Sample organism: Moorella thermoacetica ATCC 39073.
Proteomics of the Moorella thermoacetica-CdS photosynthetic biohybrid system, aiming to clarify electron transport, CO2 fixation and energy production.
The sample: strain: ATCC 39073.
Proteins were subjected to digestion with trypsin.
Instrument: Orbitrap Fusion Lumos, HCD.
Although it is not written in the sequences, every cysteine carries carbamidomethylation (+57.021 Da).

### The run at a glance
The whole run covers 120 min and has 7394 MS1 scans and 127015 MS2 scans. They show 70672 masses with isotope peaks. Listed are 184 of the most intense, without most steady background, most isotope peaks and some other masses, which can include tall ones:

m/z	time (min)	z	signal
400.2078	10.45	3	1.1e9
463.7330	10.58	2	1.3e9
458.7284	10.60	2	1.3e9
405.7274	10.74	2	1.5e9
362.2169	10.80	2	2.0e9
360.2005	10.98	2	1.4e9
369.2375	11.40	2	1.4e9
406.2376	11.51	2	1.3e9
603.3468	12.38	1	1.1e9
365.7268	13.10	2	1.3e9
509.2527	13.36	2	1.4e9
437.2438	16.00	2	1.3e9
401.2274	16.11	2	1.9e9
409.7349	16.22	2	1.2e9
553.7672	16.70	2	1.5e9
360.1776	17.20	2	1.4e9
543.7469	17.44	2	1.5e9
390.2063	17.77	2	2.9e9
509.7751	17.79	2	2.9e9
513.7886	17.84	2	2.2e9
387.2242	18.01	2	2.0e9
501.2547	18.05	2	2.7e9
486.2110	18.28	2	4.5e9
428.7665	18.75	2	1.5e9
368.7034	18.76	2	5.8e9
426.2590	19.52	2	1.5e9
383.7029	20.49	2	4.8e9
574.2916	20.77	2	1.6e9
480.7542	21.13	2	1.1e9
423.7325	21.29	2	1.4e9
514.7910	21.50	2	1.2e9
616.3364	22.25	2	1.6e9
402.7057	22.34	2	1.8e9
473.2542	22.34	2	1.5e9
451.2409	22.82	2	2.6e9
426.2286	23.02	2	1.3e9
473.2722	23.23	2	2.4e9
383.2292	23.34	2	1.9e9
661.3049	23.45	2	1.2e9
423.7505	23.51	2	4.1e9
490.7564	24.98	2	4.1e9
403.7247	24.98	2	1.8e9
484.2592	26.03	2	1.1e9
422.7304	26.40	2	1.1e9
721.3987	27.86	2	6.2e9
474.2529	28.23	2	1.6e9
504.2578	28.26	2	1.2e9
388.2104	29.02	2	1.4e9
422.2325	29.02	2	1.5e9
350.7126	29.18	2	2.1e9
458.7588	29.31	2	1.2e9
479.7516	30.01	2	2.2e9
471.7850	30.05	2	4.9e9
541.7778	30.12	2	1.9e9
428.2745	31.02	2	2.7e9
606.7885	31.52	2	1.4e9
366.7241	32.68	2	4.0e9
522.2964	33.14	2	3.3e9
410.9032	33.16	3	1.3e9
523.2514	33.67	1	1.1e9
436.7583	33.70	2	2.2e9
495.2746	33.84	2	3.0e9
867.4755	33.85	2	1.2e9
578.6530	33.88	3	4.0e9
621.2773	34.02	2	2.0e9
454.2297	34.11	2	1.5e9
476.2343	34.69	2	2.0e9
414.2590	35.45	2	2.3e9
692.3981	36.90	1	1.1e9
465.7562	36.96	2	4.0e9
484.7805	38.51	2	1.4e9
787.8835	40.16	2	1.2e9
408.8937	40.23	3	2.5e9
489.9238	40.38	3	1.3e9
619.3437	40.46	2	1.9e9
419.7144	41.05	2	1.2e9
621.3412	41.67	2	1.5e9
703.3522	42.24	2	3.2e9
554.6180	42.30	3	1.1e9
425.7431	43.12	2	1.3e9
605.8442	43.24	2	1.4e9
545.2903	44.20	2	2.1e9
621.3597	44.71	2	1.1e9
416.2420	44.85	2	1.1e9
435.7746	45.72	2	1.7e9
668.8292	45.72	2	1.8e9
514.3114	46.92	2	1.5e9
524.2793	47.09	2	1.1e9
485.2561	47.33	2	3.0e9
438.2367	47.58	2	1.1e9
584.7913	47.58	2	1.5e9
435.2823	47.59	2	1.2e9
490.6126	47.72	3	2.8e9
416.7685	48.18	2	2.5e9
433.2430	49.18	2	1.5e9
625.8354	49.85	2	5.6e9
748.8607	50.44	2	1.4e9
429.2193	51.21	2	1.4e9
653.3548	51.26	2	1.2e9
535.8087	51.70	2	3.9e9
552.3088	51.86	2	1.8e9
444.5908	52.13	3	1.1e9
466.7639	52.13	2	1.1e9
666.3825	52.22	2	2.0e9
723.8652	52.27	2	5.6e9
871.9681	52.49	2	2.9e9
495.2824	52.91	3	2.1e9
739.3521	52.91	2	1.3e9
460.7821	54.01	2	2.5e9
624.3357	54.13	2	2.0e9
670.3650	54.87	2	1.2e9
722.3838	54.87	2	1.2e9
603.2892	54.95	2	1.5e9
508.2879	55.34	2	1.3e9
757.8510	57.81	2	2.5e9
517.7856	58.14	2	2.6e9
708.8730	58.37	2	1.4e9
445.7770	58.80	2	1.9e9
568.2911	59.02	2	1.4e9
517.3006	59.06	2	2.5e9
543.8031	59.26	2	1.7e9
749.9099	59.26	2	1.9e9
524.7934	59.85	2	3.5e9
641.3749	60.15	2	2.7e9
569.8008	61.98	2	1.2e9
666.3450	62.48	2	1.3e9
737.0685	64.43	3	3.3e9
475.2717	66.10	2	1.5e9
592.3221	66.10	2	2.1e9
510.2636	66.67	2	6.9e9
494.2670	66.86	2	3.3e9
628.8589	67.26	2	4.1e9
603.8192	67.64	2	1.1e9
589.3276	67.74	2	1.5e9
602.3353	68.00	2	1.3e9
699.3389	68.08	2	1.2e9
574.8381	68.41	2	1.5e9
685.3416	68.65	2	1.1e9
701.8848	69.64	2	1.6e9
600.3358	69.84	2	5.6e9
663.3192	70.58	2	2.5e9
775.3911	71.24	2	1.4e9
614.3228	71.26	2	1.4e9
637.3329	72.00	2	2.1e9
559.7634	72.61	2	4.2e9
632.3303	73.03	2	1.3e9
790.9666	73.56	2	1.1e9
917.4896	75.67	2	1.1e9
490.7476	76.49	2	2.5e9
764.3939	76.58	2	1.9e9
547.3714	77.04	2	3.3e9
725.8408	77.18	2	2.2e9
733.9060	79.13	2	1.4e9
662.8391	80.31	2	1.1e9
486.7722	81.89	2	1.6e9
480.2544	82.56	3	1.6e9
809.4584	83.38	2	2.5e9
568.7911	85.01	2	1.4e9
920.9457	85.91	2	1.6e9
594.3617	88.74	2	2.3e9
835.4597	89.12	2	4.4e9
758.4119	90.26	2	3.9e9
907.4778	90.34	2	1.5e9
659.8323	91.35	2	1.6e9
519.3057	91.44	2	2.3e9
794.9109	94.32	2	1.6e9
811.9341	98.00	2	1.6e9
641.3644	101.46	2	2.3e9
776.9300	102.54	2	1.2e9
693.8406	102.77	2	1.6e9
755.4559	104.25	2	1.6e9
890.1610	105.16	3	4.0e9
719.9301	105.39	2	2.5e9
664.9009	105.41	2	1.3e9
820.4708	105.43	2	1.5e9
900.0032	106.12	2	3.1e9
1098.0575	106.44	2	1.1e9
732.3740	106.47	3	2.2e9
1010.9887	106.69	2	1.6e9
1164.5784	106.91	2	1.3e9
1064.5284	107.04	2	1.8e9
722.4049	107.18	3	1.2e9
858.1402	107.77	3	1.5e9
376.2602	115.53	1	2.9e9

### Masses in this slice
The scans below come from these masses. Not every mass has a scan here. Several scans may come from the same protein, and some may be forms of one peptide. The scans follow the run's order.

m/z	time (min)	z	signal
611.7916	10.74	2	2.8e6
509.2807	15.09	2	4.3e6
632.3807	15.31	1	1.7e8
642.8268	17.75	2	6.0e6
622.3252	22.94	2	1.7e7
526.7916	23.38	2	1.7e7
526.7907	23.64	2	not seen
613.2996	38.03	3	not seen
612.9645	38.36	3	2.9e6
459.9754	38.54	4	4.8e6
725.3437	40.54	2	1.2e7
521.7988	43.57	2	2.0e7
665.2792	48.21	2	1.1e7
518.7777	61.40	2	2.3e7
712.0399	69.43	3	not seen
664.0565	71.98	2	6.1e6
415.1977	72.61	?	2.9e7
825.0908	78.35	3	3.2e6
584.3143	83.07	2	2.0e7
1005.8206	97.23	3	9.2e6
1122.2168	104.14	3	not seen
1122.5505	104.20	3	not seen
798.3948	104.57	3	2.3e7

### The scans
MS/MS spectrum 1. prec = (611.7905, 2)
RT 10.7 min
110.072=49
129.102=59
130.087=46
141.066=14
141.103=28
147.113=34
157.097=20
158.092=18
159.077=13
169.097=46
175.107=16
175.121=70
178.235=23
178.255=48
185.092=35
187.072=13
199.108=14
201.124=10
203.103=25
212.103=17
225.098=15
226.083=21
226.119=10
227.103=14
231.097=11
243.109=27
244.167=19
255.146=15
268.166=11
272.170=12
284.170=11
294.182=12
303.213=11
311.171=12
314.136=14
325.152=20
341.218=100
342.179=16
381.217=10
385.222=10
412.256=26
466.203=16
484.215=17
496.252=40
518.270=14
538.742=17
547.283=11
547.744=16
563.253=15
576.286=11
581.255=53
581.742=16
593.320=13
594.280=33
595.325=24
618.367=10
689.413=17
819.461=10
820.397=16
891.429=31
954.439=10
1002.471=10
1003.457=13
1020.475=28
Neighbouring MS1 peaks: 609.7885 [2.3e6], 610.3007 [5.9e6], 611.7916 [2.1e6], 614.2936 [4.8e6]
Best candidate: TTEASNTHSFK (0.99)
Source protein: Metallophosphoesterase (Moth_1160, Q2RJB5)
Fragment matches:
147.113 → y1
294.182 → y2
381.217 → y3
518.270 → y4
820.397 → y7
891.429 → y8
1020.475 → y9
203.103 → b2
538.742 → b10^2
129.102 → y1-18
130.087 → y1-17
1002.471 → y9-18
1003.457 → y9-17
185.092 → b2-18
314.136 → b3-18
175.107 → a2
110.072 → imm(H)

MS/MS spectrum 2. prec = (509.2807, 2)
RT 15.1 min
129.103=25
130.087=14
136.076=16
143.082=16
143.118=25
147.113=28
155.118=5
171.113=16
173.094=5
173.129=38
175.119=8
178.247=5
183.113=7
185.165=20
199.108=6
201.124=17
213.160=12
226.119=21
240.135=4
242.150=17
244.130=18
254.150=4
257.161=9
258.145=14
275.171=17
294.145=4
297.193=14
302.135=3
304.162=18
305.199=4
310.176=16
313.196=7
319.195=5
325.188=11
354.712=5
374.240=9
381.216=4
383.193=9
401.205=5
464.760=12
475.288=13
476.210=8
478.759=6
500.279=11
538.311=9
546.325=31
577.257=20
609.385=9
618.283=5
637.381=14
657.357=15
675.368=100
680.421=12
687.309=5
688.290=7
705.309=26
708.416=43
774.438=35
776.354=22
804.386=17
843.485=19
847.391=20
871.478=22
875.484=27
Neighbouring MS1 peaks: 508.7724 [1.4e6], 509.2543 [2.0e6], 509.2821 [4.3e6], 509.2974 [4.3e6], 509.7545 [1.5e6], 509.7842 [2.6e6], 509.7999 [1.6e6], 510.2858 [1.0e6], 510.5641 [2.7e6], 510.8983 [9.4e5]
Best candidate: AATVEATVQK (0.99)
Source protein: Metallophosphoesterase (Moth_1160, Q2RJB5)
Fragment matches:
147.113 → y1
275.171 → y2
374.240 → y3
475.288 → y4
546.325 → y5
675.368 → y6
774.438 → y7
875.484 → y8
143.082 → b2
244.130 → b3
129.103 → y1-18
130.087 → y1-17
257.161 → y2-18
258.145 → y2-17
657.357 → y6-18
464.760 → y9-18^2
226.119 → b3-18
325.188 → b4-18
500.279 → precursor-18^2
302.135 → int(EAT)
401.205 → int(ATVE)
Likely also present: GLAAQTGDER/2 at m/z 509.25, with b2 171.113, y1 175.119, b3 242.150, y2 304.162, y4 476.210, y5 577.257, y7 776.354, y8 847.391

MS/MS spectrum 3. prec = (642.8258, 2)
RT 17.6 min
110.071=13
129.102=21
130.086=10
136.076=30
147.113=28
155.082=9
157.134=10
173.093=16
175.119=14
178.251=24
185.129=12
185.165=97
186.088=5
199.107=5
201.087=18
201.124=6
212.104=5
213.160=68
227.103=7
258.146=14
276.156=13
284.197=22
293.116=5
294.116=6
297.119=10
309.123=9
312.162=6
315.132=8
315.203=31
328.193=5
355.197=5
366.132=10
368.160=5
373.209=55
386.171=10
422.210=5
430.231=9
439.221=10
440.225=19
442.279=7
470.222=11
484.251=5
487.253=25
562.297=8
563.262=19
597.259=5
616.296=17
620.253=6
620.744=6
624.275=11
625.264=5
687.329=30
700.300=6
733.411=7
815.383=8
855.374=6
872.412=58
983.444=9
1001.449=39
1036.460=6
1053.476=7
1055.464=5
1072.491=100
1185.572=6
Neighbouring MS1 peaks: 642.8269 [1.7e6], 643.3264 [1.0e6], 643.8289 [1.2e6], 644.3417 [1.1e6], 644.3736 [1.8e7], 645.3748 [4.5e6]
Best candidate: VLAEGQAENPEK (0.99)
Source protein: RQC P-site tRNA stabilizing factor (rqcP, Q2RMB4)
Fragment matches:
147.113 → y1
276.156 → y2
373.209 → y3
487.253 → y4
616.296 → y5
687.329 → y6
815.383 → y7
872.412 → y8
1001.449 → y9
1072.491 → y10
1185.572 → y11
213.160 → b2
284.197 → b3
129.102 → y1-18
130.086 → y1-17
258.146 → y2-18
355.197 → y3-18
470.222 → y4-17
983.444 → y9-18
1055.464 → y10-17
185.165 → a2
157.134 → int(LA-28)
173.093 → int(AE-28)
185.129 → int(LA)
186.088 → int(GQ)
199.107 → int(PE-28)
201.087 → int(AE)
212.104 → int(NP)
227.103 → int(PE)
297.119 → int(EGQ-18)
315.132 → int(EGQ)
386.171 → int(AEGQ)

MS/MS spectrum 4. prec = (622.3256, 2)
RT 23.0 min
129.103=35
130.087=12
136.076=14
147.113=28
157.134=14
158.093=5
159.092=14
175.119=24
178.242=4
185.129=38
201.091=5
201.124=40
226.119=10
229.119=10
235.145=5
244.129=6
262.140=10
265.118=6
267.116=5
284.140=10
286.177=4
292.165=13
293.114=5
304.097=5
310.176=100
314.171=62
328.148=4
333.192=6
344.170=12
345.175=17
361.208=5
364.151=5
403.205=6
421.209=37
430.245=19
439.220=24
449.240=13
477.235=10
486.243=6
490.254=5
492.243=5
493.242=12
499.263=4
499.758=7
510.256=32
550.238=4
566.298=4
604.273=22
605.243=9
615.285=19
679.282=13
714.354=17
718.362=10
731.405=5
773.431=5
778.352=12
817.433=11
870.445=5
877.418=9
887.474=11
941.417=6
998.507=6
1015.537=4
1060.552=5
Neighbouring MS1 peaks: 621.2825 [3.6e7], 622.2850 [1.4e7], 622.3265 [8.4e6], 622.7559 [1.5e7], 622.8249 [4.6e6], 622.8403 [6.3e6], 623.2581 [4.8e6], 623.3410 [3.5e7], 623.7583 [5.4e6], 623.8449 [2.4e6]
Best candidate: DLQNTNKPWK (0.99)
Source protein: Metallophosphoesterase (Moth_1160, Q2RJB5)
Fragment matches:
147.113 → y1
333.192 → y2
430.245 → y3
773.431 → y6
887.474 → y7
1015.537 → y8
229.119 → b2
129.103 → y1-18
130.087 → y1-17
870.445 → y7-17
998.507 → y8-17
499.263 → y8-18^2
499.758 → y8-17^2
201.124 → a2
159.092 → imm(W)

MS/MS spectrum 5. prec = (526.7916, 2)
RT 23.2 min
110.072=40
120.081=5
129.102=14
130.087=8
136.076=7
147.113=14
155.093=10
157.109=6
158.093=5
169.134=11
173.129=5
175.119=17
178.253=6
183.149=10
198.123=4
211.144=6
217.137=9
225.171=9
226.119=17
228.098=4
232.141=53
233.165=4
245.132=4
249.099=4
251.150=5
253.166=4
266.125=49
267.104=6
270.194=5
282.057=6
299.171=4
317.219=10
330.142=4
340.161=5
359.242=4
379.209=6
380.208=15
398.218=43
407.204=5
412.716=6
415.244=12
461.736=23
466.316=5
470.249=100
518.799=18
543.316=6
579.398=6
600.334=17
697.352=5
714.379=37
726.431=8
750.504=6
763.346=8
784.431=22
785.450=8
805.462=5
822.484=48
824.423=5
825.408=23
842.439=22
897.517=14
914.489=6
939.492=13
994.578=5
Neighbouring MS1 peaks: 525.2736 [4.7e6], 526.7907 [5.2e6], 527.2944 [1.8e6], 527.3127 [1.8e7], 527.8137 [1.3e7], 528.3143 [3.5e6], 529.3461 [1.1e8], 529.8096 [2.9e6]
Best candidate: LPQNGPEGLK (0.99)
Source protein: Metallophosphoesterase (Moth_1160, Q2RJB5)
Fragment matches:
147.113 → y1
317.219 → y3
543.316 → y5
600.334 → y6
714.379 → y7
842.439 → y8
939.492 → y9
470.249 → y9^2
211.144 → b2
129.102 → y1-18
130.087 → y1-17
697.352 → y7-17
824.423 → y8-18
825.408 → y8-17
412.716 → y8-18^2
461.736 → y9-17^2
183.149 → a2
340.161 → int(PQN)
Likely also present: RLPVIQDGR/2 at m/z 527.31, with y1 175.119, y2 232.141, b2 270.194, b4 466.316, b5 579.398, y7 784.431, b7 822.484, y8 897.517

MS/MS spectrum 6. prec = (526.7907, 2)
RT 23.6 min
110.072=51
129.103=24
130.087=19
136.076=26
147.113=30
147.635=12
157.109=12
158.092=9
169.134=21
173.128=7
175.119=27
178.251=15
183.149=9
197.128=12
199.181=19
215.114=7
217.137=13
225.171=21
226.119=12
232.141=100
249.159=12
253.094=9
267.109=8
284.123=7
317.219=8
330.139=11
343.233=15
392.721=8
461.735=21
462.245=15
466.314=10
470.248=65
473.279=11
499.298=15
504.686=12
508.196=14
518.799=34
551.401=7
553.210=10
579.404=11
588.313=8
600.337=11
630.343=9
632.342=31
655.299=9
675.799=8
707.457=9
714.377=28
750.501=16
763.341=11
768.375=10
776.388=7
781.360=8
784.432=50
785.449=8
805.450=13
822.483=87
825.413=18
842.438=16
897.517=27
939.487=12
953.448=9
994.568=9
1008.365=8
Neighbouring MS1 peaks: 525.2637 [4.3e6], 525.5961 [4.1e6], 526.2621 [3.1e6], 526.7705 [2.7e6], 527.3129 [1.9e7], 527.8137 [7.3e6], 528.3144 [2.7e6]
Same precursor as scan 5 and at about the same time. Recurring here: that scan's y1, y3, y6, y7, y8, y9 and y9^2.
Best candidate: LPQNGPEGLK (0.99)
Source protein: Metallophosphoesterase (Moth_1160, Q2RJB5)
Fragment matches:
147.113 → y1
317.219 → y3
600.337 → y6
714.377 → y7
842.438 → y8
939.487 → y9
470.248 → y9^2
129.103 → y1-18
130.087 → y1-17
825.413 → y8-17
461.735 → y9-17^2
183.149 → a2
284.123 → int(GPE)
Likely also present: RLPVIQDGR/2 at m/z 527.31, with y1 175.119, y2 232.141, b4 466.314, y5 588.313, b6 707.457, y7 784.432, b7 822.483, y8 897.517

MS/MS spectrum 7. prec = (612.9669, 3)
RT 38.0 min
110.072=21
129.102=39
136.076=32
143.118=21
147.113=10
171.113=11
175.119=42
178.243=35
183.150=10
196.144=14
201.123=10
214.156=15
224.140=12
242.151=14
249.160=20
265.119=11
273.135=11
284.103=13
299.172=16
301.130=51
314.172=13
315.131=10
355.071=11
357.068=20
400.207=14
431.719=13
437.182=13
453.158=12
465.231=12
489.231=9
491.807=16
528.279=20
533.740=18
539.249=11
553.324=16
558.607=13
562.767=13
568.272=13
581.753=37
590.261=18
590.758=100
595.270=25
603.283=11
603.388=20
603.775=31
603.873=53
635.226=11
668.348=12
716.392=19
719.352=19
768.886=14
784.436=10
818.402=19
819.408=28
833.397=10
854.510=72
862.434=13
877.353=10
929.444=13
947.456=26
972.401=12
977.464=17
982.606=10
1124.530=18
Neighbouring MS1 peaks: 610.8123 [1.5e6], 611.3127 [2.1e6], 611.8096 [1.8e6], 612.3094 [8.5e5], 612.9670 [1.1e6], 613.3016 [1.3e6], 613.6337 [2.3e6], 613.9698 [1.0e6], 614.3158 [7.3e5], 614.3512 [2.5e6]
Best candidate: YHVDVVFN(deam)GHDHAVAR (0.99)
Source protein: Metallophosphoesterase (Moth_1160, Q2RJB5)
Fragment matches:
175.119 → y1
553.324 → y5
668.348 → y6
862.434 → y8
431.719 → y8^2
977.464 → y9
489.231 → y9^2
1124.530 → y10
562.767 → y10^2
719.352 → y13^2
768.886 → y14^2
301.130 → b2
273.135 → a2
242.151 → int(AVA)
314.172 → int(VDV)
110.072 → imm(H)
136.076 → imm(Y)

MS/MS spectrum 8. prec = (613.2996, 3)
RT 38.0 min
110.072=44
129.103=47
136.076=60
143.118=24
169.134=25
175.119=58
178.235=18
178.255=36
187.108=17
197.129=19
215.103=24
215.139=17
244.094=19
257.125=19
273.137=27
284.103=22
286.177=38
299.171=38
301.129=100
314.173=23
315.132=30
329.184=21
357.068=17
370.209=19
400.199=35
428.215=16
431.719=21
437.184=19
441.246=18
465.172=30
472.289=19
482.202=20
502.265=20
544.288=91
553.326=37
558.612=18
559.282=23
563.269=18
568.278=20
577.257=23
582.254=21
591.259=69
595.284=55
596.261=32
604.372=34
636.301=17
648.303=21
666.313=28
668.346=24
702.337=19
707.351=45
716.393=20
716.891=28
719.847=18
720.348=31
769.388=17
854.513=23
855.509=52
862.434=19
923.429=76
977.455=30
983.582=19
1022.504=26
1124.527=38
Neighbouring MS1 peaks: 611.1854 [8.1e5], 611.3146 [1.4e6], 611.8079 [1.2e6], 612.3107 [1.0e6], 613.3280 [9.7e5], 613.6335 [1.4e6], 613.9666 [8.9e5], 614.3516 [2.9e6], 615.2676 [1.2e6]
Best candidate: YHVDVVFN(deam)GHDHAVAR via the M+1 peak (0.60) or none of these (0.40)
Source protein: Metallophosphoesterase (Moth_1160, Q2RJB5), if the peptide is right
Fragment matches:
175.119 → y1
553.326 → y5
668.346 → y6
862.434 → y8
431.719 → y8^2
977.455 → y9
1124.527 → y10
558.612 → y15^3
301.129 → b2
400.199 → b3
273.137 → a2
314.173 → int(VDV)
110.072 → imm(H)
136.076 → imm(Y)

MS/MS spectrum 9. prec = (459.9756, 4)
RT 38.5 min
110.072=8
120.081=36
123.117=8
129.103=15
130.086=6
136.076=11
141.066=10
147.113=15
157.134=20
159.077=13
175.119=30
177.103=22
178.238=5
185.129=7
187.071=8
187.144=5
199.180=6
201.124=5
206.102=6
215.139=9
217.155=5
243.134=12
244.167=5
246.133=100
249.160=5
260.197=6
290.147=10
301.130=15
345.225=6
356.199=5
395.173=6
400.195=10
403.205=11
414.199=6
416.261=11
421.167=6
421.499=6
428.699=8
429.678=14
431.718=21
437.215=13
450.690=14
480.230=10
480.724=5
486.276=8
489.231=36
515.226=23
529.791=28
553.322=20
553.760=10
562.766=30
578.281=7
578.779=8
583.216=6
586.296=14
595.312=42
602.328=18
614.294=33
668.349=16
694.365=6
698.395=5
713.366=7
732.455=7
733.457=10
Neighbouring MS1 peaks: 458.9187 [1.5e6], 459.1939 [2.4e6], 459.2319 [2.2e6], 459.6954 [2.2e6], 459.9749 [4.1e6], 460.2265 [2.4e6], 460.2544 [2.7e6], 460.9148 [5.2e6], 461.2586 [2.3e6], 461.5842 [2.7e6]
Same neutral mass as scan 7, at another charge. Shared peaks include scan 7's b2, y1, y5, y6, y8^2, y9^2 and y10^2.
Best candidate: YHVDVVFN(deam)GHDHAVAR (0.90)
Source protein: Metallophosphoesterase (Moth_1160, Q2RJB5)
Fragment matches:
175.119 → y1
345.225 → y3
416.261 → y4
553.322 → y5
668.349 → y6
403.205 → y7^2
431.718 → y8^2
489.231 → y9^2
562.766 → y10^2
301.130 → b2
400.195 → b3
515.226 → b4
614.294 → b5
713.366 → b6
480.230 → y9-18^2
553.760 → y10-18^2
586.296 → a5
110.072 → imm(H)
120.081 → imm(F)
136.076 → imm(Y)

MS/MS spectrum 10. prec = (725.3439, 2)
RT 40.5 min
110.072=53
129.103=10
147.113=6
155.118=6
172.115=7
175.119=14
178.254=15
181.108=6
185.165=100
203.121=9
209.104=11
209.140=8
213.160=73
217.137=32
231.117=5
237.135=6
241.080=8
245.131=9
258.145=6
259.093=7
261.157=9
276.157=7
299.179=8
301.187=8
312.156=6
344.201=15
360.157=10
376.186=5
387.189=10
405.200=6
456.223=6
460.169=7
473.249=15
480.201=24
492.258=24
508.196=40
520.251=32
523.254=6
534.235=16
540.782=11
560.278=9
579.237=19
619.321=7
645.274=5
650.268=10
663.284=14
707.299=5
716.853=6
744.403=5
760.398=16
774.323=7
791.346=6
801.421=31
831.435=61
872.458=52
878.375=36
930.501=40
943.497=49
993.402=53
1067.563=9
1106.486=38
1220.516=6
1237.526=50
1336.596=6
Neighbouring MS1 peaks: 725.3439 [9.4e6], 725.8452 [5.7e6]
Best candidate: IVMLDSQEEEEK (0.99)
Source protein: Metallophosphoesterase (Moth_1160, Q2RJB5)
Fragment matches:
147.113 → y1
276.157 → y2
405.200 → y3
663.284 → y5
791.346 → y6
878.375 → y7
993.402 → y8
1106.486 → y9
1237.526 → y10
1336.596 → y11
213.160 → b2
344.201 → b3
129.103 → y1-18
258.145 → y2-18
387.189 → y3-18
645.274 → y5-18
774.323 → y6-17
185.165 → a2
360.157 → int(MLD)
460.169 → int(DSQE)

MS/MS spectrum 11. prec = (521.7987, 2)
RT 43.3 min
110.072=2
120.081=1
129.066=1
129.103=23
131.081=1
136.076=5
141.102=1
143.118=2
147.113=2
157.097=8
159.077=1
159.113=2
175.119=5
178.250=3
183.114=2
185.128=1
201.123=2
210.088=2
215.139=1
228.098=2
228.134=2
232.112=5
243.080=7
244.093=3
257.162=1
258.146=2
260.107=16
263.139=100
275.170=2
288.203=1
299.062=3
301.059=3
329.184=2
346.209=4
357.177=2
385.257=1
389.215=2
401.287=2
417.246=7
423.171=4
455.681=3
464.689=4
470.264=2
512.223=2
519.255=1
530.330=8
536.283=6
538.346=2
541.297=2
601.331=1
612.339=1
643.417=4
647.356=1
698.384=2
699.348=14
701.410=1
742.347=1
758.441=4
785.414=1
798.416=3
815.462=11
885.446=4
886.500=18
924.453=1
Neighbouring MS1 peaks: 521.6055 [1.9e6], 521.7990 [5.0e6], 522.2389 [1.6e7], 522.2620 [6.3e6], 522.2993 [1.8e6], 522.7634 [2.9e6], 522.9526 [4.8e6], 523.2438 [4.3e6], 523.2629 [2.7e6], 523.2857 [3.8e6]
Best candidate: GVAGDILAAQK (0.99)
Source protein: Metallophosphoesterase (Moth_1160, Q2RJB5)
Fragment matches:
147.113 → y1
275.170 → y2
346.209 → y3
417.246 → y4
530.330 → y5
643.417 → y6
758.441 → y7
815.462 → y8
886.500 → y9
157.097 → b2
228.134 → b3
257.162 → y2-18
258.146 → y2-17
329.184 → y3-17
129.103 → a2
244.093 → int(AGD)
357.177 → int(AGDI)
Likely also present: GTSVYFVDR/2 at m/z 522.26, with b2 159.077, y1 175.119, y3 389.215, y4 536.283, y5 699.348, y6 798.416, y7 885.446

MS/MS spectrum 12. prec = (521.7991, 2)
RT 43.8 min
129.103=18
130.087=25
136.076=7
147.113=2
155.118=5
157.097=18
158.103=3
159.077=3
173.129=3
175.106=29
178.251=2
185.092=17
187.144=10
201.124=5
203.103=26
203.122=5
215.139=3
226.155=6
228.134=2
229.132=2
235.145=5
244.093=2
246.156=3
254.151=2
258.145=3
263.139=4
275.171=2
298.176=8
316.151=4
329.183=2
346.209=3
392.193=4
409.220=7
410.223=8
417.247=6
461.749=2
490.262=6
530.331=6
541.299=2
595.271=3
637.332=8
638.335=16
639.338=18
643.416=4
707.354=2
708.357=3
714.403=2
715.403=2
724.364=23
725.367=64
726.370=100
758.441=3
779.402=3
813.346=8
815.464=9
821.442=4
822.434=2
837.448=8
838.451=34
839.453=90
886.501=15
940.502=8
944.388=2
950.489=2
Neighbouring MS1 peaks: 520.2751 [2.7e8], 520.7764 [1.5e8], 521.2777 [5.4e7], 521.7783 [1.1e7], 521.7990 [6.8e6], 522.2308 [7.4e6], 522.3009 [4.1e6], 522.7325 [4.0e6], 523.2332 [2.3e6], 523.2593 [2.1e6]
The same precursor as scan 11 and at about the same time. The peaks in common include that scan's y2, y3, y4, y5, y6, y7, y8 and y9.
Best candidate: GVAGDILAAQK (0.99)
Source protein: Metallophosphoesterase (Moth_1160, Q2RJB5)
Fragment matches:
147.113 → y1
275.171 → y2
346.209 → y3
417.247 → y4
530.331 → y5
643.416 → y6
758.441 → y7
815.464 → y8
886.501 → y9
157.097 → b2
228.134 → b3
130.087 → y1-17
258.145 → y2-17
329.183 → y3-17
129.103 → a2
158.103 → b2+i
Likely also present: TTISDIYAR/2 at m/z 520.28, with b2 203.103, y2 246.156, y3 409.220, y5 637.332, y6 724.364, y7 837.448

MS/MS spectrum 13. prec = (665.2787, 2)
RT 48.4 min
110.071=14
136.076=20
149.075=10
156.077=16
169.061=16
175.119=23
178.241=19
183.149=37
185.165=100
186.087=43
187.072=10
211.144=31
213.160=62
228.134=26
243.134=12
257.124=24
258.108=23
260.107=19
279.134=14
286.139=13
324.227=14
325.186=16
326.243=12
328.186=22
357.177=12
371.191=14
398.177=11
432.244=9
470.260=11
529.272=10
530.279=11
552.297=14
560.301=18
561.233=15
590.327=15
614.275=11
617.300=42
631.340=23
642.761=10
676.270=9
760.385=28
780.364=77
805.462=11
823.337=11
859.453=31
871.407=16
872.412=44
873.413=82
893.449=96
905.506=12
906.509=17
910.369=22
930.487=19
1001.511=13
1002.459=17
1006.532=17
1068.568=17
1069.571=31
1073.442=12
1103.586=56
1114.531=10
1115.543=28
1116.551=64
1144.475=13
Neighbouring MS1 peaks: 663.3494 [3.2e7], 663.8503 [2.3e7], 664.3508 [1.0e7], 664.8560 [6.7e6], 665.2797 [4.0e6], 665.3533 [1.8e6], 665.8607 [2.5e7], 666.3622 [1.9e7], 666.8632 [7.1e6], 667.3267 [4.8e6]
Best candidate: GQAYSFDYGNAH (0.90)
Source protein: Metallophosphoesterase (Moth_1160, Q2RJB5)
Fragment matches:
156.077 → y1
398.177 → y4
676.270 → y6
823.337 → y7
910.369 → y8
1073.442 → y9
1144.475 → y10
186.087 → b2
257.124 → b3
169.061 → b2-17
110.071 → imm(H)
136.076 → imm(Y)

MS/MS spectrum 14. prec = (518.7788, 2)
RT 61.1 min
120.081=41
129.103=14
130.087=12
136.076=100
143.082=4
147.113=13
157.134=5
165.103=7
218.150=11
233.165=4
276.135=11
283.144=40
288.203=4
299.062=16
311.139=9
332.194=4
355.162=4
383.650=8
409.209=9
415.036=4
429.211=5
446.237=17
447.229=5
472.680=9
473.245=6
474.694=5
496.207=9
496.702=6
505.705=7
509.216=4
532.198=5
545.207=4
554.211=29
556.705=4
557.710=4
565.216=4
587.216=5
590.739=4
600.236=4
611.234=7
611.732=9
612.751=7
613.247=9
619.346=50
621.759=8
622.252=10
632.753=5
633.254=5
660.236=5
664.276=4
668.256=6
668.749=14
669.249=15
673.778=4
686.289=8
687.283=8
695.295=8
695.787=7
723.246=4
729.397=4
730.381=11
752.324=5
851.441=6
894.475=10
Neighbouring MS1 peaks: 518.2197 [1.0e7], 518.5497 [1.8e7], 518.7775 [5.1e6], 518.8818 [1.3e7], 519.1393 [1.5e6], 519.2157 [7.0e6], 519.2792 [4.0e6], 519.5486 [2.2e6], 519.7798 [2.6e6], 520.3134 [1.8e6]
Best candidate: AAFQPLFDK (0.99)
Source protein: Metallophosphoesterase (Moth_1160, Q2RJB5)
Fragment matches:
147.113 → y1
409.209 → y3
619.346 → y5
894.475 → y7
143.082 → b2
129.103 → y1-18
130.087 → y1-17
729.397 → y6-18
730.381 → y6-17
120.081 → imm(F)

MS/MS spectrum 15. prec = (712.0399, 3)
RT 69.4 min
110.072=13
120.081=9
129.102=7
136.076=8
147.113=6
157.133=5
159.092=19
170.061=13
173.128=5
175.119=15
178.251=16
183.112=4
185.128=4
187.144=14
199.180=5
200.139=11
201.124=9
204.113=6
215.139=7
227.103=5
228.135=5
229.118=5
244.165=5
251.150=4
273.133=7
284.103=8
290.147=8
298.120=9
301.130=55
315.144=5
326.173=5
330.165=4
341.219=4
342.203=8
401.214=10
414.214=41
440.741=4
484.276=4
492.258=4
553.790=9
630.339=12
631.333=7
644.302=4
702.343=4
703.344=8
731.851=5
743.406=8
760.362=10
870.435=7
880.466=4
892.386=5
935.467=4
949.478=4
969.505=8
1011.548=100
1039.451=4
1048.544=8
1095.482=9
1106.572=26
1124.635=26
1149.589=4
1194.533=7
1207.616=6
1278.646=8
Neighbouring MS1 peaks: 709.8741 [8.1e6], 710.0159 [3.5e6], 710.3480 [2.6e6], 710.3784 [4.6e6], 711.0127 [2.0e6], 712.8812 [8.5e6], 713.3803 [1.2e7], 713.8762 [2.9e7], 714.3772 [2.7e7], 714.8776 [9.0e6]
Best candidate: WQTVEVLATPEHIAANQAR (0.99)
Source protein: RQC P-site tRNA stabilizing factor (rqcP, Q2RMB4)
Fragment matches:
175.119 → y1
630.339 → y6
743.406 → y7
880.466 → y8
440.741 → y8^2
1106.572 → y10
553.790 → y10^2
1207.616 → y11
1278.646 → y12
315.144 → b2
644.302 → b5
298.120 → b2-17
330.165 → int(TVE)
342.203 → int(EVL)
110.072 → imm(H)
159.092 → imm(W)

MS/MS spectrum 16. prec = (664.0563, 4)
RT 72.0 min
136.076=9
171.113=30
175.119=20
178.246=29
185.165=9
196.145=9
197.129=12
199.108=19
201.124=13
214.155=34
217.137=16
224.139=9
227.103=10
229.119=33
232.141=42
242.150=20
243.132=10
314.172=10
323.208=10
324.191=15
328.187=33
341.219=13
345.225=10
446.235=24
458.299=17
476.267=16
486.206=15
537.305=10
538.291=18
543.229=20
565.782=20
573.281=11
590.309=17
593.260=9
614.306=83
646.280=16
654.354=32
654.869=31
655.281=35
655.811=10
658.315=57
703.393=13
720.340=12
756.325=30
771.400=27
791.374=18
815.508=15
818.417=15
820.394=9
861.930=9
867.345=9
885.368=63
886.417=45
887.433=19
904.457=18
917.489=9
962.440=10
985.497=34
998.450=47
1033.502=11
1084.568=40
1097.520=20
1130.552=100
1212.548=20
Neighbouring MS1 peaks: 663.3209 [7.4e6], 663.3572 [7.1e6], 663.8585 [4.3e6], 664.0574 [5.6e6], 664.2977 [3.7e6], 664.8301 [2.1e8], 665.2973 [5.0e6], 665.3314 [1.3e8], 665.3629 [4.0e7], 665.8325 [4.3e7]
Best candidate: VGDGTNWSDIHTFTTEASNTHSFK via the M+1 peak (0.40) or none of these (0.60)
Source protein: Metallophosphoesterase (Moth_1160, Q2RJB5), if the peptide is right
Fragment matches:
820.394 → y7

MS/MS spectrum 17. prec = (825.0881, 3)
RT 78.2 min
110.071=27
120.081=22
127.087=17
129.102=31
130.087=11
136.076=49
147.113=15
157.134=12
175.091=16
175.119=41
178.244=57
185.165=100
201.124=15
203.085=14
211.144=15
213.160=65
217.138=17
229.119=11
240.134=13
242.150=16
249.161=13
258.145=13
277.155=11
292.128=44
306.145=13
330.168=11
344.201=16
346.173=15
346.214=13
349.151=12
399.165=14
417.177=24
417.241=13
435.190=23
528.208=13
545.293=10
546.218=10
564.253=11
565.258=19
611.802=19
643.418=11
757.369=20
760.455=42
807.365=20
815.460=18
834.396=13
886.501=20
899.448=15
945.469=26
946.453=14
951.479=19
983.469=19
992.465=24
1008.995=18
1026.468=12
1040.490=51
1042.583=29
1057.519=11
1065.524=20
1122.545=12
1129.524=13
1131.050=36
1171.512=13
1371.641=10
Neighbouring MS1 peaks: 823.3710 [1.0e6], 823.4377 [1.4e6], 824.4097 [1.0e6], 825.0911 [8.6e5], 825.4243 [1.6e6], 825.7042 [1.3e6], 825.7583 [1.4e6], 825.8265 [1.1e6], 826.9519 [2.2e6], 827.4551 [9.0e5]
Relative to scan 10, the neutral mass is about 1023.57 Da heavier. The peaks in common include that scan's b2, b3 and y1.
Best candidate: IVMLDSQEEEEKGVAGDILAAQK (0.99)
Source protein: Metallophosphoesterase (Moth_1160, Q2RJB5)
Fragment matches:
147.113 → y1
346.214 → y3
417.241 → y4
643.418 → y6
815.460 → y8
886.501 → y9
1042.583 → y11
951.479 → y18^2
1008.995 → y19^2
1065.524 → y20^2
1131.050 → y21^2
213.160 → b2
344.201 → b3
129.102 → y1-18
130.087 → y1-17
258.145 → y2-17
899.448 → y17-17^2
1122.545 → y21-17^2
185.165 → a2

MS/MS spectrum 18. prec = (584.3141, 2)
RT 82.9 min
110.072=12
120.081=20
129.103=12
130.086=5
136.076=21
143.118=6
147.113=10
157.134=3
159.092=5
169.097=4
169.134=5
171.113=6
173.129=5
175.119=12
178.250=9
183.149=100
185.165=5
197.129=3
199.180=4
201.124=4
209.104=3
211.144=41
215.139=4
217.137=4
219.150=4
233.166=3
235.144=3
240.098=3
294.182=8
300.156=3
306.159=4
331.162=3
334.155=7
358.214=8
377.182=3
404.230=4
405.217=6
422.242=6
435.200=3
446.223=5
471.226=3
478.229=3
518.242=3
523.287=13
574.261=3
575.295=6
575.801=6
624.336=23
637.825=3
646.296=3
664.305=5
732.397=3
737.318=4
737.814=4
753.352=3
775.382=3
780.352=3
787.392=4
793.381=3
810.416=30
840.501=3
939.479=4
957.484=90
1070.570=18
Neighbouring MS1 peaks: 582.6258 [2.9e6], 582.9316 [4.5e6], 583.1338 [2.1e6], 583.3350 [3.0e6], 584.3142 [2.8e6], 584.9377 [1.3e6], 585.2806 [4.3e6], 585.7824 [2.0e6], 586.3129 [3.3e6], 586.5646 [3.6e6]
Best candidate: PIFWTTQFK (0.99)
Source protein: Metallophosphoesterase (Moth_1160, Q2RJB5)
Fragment matches:
147.113 → y1
294.182 → y2
422.242 → y3
523.287 → y4
624.336 → y5
810.416 → y6
957.484 → y7
1070.570 → y8
211.144 → b2
358.214 → b3
129.103 → y1-18
130.086 → y1-17
404.230 → y3-18
405.217 → y3-17
939.479 → y7-18
183.149 → a2
575.801 → precursor-17^2
306.159 → int(FW-28)
331.162 → int(TTQ)
334.155 → int(FW)
377.182 → int(TQF)
435.200 → int(FWT)
478.229 → int(TTQF)
120.081 → imm(F)
159.092 → imm(W)

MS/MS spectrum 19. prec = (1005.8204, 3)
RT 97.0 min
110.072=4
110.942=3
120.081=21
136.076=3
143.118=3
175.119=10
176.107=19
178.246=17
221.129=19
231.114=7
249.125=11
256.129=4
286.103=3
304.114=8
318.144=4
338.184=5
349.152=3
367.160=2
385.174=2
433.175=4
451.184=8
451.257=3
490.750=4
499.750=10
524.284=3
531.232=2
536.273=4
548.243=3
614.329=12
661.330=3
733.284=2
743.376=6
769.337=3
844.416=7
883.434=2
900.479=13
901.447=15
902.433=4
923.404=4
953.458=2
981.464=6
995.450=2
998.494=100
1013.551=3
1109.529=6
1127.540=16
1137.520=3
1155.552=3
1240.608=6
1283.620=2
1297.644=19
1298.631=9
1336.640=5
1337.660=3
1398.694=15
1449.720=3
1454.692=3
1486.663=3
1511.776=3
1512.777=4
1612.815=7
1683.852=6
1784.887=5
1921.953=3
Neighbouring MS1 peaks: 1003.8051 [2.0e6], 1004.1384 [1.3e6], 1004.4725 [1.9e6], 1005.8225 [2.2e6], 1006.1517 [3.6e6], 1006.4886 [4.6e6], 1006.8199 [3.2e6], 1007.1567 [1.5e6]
Best candidate: FTSDLGDMNIHTATLTGLEPGTEYIYR (0.99)
Source protein: Metallophosphoesterase (Moth_1160, Q2RJB5)
Fragment matches:
175.119 → y1
338.184 → y2
614.329 → y4
743.376 → y5
844.416 → y6
901.447 → y7
998.494 → y8
499.750 → y8^2
1127.540 → y9
1240.608 → y10
1297.644 → y11
1398.694 → y12
1511.776 → y13
1612.815 → y14
1683.852 → y15
1784.887 → y16
1921.953 → y17
249.125 → b2
451.184 → b4
883.434 → y7-18
981.464 → y8-17
490.750 → y8-18^2
1109.529 → y9-18
231.114 → b2-18
318.144 → b3-18
433.175 → b4-18
1486.663 → b14-18
221.129 → a2
256.129 → int(PGT)
286.103 → int(TSD-18)
304.114 → int(TSD)
385.174 → int(EPGT)
110.072 → imm(H)
120.081 → imm(F)
136.076 → imm(Y)
1512.777 → y13+i

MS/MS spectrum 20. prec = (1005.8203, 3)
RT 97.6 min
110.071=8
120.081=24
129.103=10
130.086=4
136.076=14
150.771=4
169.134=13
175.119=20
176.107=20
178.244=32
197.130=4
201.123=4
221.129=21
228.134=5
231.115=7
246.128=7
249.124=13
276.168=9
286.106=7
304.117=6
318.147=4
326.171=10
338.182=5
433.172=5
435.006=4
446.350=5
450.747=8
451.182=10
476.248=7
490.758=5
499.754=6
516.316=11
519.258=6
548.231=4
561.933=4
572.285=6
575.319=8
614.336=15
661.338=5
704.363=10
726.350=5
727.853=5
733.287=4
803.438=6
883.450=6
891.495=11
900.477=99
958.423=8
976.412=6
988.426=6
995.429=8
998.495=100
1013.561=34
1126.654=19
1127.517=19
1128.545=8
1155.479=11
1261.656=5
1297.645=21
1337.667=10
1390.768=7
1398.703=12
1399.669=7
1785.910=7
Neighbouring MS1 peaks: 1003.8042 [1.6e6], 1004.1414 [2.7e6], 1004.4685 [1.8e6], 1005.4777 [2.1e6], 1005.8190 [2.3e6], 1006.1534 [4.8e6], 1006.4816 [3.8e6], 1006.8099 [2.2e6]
The same precursor as scan 19. The peaks in common include that scan's b4, y1, y2, y4, y8, y8^2, y11 and y12.
Best candidate: FTSDLGDMNIHTATLTGLEPGTEYIYR (0.90)
Source protein: Metallophosphoesterase (Moth_1160, Q2RJB5)
Fragment matches:
175.119 → y1
338.182 → y2
614.336 → y4
998.495 → y8
499.754 → y8^2
1297.645 → y11
1398.703 → y12
249.124 → b2
451.182 → b4
726.350 → y5-17
231.115 → b2-18
318.147 → b3-18
433.172 → b4-18
221.129 → a2
286.106 → int(TSD-18)
304.117 → int(TSD)
110.071 → imm(H)
120.081 → imm(F)
136.076 → imm(Y)

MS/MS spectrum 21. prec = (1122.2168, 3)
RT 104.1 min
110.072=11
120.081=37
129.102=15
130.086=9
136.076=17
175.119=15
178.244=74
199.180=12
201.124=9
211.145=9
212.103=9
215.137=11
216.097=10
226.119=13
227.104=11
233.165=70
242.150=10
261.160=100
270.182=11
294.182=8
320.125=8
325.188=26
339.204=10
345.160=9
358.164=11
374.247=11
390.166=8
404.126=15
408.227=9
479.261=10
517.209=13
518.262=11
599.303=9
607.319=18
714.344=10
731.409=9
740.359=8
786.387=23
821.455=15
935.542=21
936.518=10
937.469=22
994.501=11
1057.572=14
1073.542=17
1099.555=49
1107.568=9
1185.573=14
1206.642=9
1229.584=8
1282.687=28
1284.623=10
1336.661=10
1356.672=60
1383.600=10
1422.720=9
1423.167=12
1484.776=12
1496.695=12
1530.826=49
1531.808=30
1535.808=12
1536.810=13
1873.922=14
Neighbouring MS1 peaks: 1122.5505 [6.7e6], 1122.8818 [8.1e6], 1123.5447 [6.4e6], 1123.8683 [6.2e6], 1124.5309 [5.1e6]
Best candidate: FLIFGDSQSGDPLNPEYKPWHDTIQNAFK (0.99)
Source protein: Metallophosphoesterase (Moth_1160, Q2RJB5)
Fragment matches:
294.182 → y2
479.261 → y4
607.319 → y5
821.455 → y7
1073.542 → y9
1356.672 → y11
1484.776 → y12
1873.922 → y15
937.469 → y15^2
994.501 → y16^2
1099.555 → y18^2
1185.573 → y20^2
1336.661 → y23^2
261.160 → b2
374.247 → b3
129.102 → y1-18
130.086 → y1-17
1284.623 → y22-17^2
233.165 → a2
211.145 → int(PL)
212.103 → int(NP)
216.097 → int(SQ)
227.104 → int(PE)
242.150 → int(IQ)
320.125 → int(FGD)
325.188 → int(PLN)
390.166 → int(PEY)
518.262 → int(PEYK)
714.344 → int(PLNPEY)
110.072 → imm(H)
120.081 → imm(F)
136.076 → imm(Y)

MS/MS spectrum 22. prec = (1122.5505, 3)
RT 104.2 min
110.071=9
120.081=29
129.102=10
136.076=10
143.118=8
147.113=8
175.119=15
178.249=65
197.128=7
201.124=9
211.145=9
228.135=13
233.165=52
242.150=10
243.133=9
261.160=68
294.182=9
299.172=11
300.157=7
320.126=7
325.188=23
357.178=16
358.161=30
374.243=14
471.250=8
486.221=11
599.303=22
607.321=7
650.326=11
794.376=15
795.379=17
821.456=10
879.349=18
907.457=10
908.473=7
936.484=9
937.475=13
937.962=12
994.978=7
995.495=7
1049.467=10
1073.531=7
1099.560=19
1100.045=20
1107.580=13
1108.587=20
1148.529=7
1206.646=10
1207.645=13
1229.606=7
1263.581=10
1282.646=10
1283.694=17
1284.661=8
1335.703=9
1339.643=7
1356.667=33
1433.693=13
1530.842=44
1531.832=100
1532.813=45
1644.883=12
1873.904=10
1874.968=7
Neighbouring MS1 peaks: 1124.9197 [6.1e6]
Best candidate: FLIFGDSQSGDPLNPEYKPWHDTIQNAFK via the M+1 peak (0.65) or FLIFGDSQSGDPLN(deam)PEYKPWHDTIQNAFK (0.25)
The extra dalton could be deamidation or an isotope peak.
Source protein: Metallophosphoesterase (Moth_1160, Q2RJB5)
Fragment matches, assuming the first:
147.113 → y1
294.182 → y2
607.321 → y5
821.456 → y7
936.484 → y8
1073.531 → y9
1356.667 → y11
1873.904 → y15
937.475 → y15^2
1099.560 → y18^2
261.160 → b2
374.243 → b3
995.495 → b9
129.102 → y1-18
1339.643 → y11-17
1263.581 → b22-18^2
233.165 → a2
320.126 → int(FGD)
325.188 → int(PLN)
110.071 → imm(H)
120.081 → imm(F)
136.076 → imm(Y)

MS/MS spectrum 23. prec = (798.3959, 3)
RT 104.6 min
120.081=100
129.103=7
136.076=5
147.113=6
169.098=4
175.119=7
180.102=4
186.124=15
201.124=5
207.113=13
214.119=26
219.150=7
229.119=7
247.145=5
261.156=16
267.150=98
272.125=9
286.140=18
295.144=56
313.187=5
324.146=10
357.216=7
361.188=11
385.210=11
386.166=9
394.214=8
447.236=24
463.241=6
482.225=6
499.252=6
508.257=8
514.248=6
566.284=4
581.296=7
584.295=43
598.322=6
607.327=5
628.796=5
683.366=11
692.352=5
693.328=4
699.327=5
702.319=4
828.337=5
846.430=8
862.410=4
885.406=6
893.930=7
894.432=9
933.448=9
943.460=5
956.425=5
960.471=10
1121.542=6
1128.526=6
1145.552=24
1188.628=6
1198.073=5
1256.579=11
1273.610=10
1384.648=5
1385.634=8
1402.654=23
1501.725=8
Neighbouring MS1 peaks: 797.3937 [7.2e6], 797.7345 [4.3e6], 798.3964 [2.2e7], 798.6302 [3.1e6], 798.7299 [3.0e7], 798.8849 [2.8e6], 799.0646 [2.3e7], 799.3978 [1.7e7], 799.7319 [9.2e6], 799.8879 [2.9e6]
Best candidate: FFVNVGDLVEQGQNYVHWNK (0.99)
Source protein: Metallophosphoesterase (Moth_1160, Q2RJB5)
Fragment matches:
147.113 → y1
261.156 → y2
447.236 → y3
584.295 → y4
683.366 → y5
846.430 → y6
960.471 → y7
1145.552 → y9
1273.610 → y10
1402.654 → y11
1501.725 → y12
893.930 → y15^2
943.460 → y16^2
295.144 → b2
394.214 → b3
508.257 → b4
607.327 → b5
129.103 → y1-18
566.284 → y4-18
1128.526 → y9-17
1256.579 → y10-17
628.796 → y10-17^2
1384.648 → y11-18
1385.634 → y11-17
267.150 → a2
186.124 → int(VN-28)
201.124 → int(DL-28)
214.119 → int(VN)
219.150 → int(FV-28)
229.119 → int(DL)
247.145 → int(FV)
272.125 → int(VGD)
286.140 → int(GDL)
313.187 → int(VNV)
324.146 → int(HW)
361.188 → int(FVN)
385.210 → int(VGDL)
386.166 → int(NVGD)
120.081 → imm(F)
136.076 → imm(Y)
894.432 → y15^2+i

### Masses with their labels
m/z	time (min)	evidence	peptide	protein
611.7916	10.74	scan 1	TTEASNTHSFK	Metallophosphoesterase (Q2RJB5)
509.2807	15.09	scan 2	AATVEATVQK	Metallophosphoesterase (Q2RJB5)
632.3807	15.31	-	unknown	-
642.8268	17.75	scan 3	VLAEGQAENPEK	rqcP
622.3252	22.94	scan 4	DLQNTNKPWK	Metallophosphoesterase (Q2RJB5)
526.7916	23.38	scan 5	LPQNGPEGLK	Metallophosphoesterase (Q2RJB5)
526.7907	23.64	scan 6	LPQNGPEGLK	Metallophosphoesterase (Q2RJB5)
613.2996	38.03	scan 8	YHVDVVFN(deam)GHDHAVAR via the M+1 peak (uncertain)	Metallophosphoesterase (Q2RJB5), if the peptide is right
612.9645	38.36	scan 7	YHVDVVFN(deam)GHDHAVAR	Metallophosphoesterase (Q2RJB5)
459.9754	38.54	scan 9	YHVDVVFN(deam)GHDHAVAR	Metallophosphoesterase (Q2RJB5)
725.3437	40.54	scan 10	IVMLDSQEEEEK	Metallophosphoesterase (Q2RJB5)
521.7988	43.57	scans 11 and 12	GVAGDILAAQK	Metallophosphoesterase (Q2RJB5)
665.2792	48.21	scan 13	GQAYSFDYGNAH	Metallophosphoesterase (Q2RJB5)
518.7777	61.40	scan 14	AAFQPLFDK	Metallophosphoesterase (Q2RJB5)
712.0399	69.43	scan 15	WQTVEVLATPEHIAANQAR	rqcP
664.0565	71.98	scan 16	VGDGTNWSDIHTFTTEASNTHSFK via the M+1 peak (only a guess)	Metallophosphoesterase (Q2RJB5), if the peptide is right
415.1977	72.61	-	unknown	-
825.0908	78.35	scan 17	IVMLDSQEEEEKGVAGDILAAQK	Metallophosphoesterase (Q2RJB5)
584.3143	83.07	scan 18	PIFWTTQFK	Metallophosphoesterase (Q2RJB5)
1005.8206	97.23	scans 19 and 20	FTSDLGDMNIHTATLTGLEPGTEYIYR	Metallophosphoesterase (Q2RJB5)
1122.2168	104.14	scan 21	FLIFGDSQSGDPLNPEYKPWHDTIQNAFK	Metallophosphoesterase (Q2RJB5)
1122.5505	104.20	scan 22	FLIFGDSQSGDPLNPEYKPWHDTIQNAFK via the M+1 peak (uncertain)	Metallophosphoesterase (Q2RJB5)
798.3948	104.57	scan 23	FFVNVGDLVEQGQNYVHWNK	Metallophosphoesterase (Q2RJB5)

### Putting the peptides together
- Scans 1, 2, 4, 5, 6, 7, 9, 10, 11, 12, 13, 14, 17, 18, 19, 20, 21, 22 and 23: 14 peptides of Metallophosphoesterase (Moth_1160, Q2RJB5). These scans cover residues 85-121, 135-174, 181-200, 234-287, 293-302 and 324-348 of its 560 residues. Scans 8 and 16 may belong here too.
- Scans 3 and 15: 2 peptides of RQC P-site tRNA stabilizing factor (rqcP, Q2RMB4). These scans cover residues 55-73 and 78-89 of its 89 residues.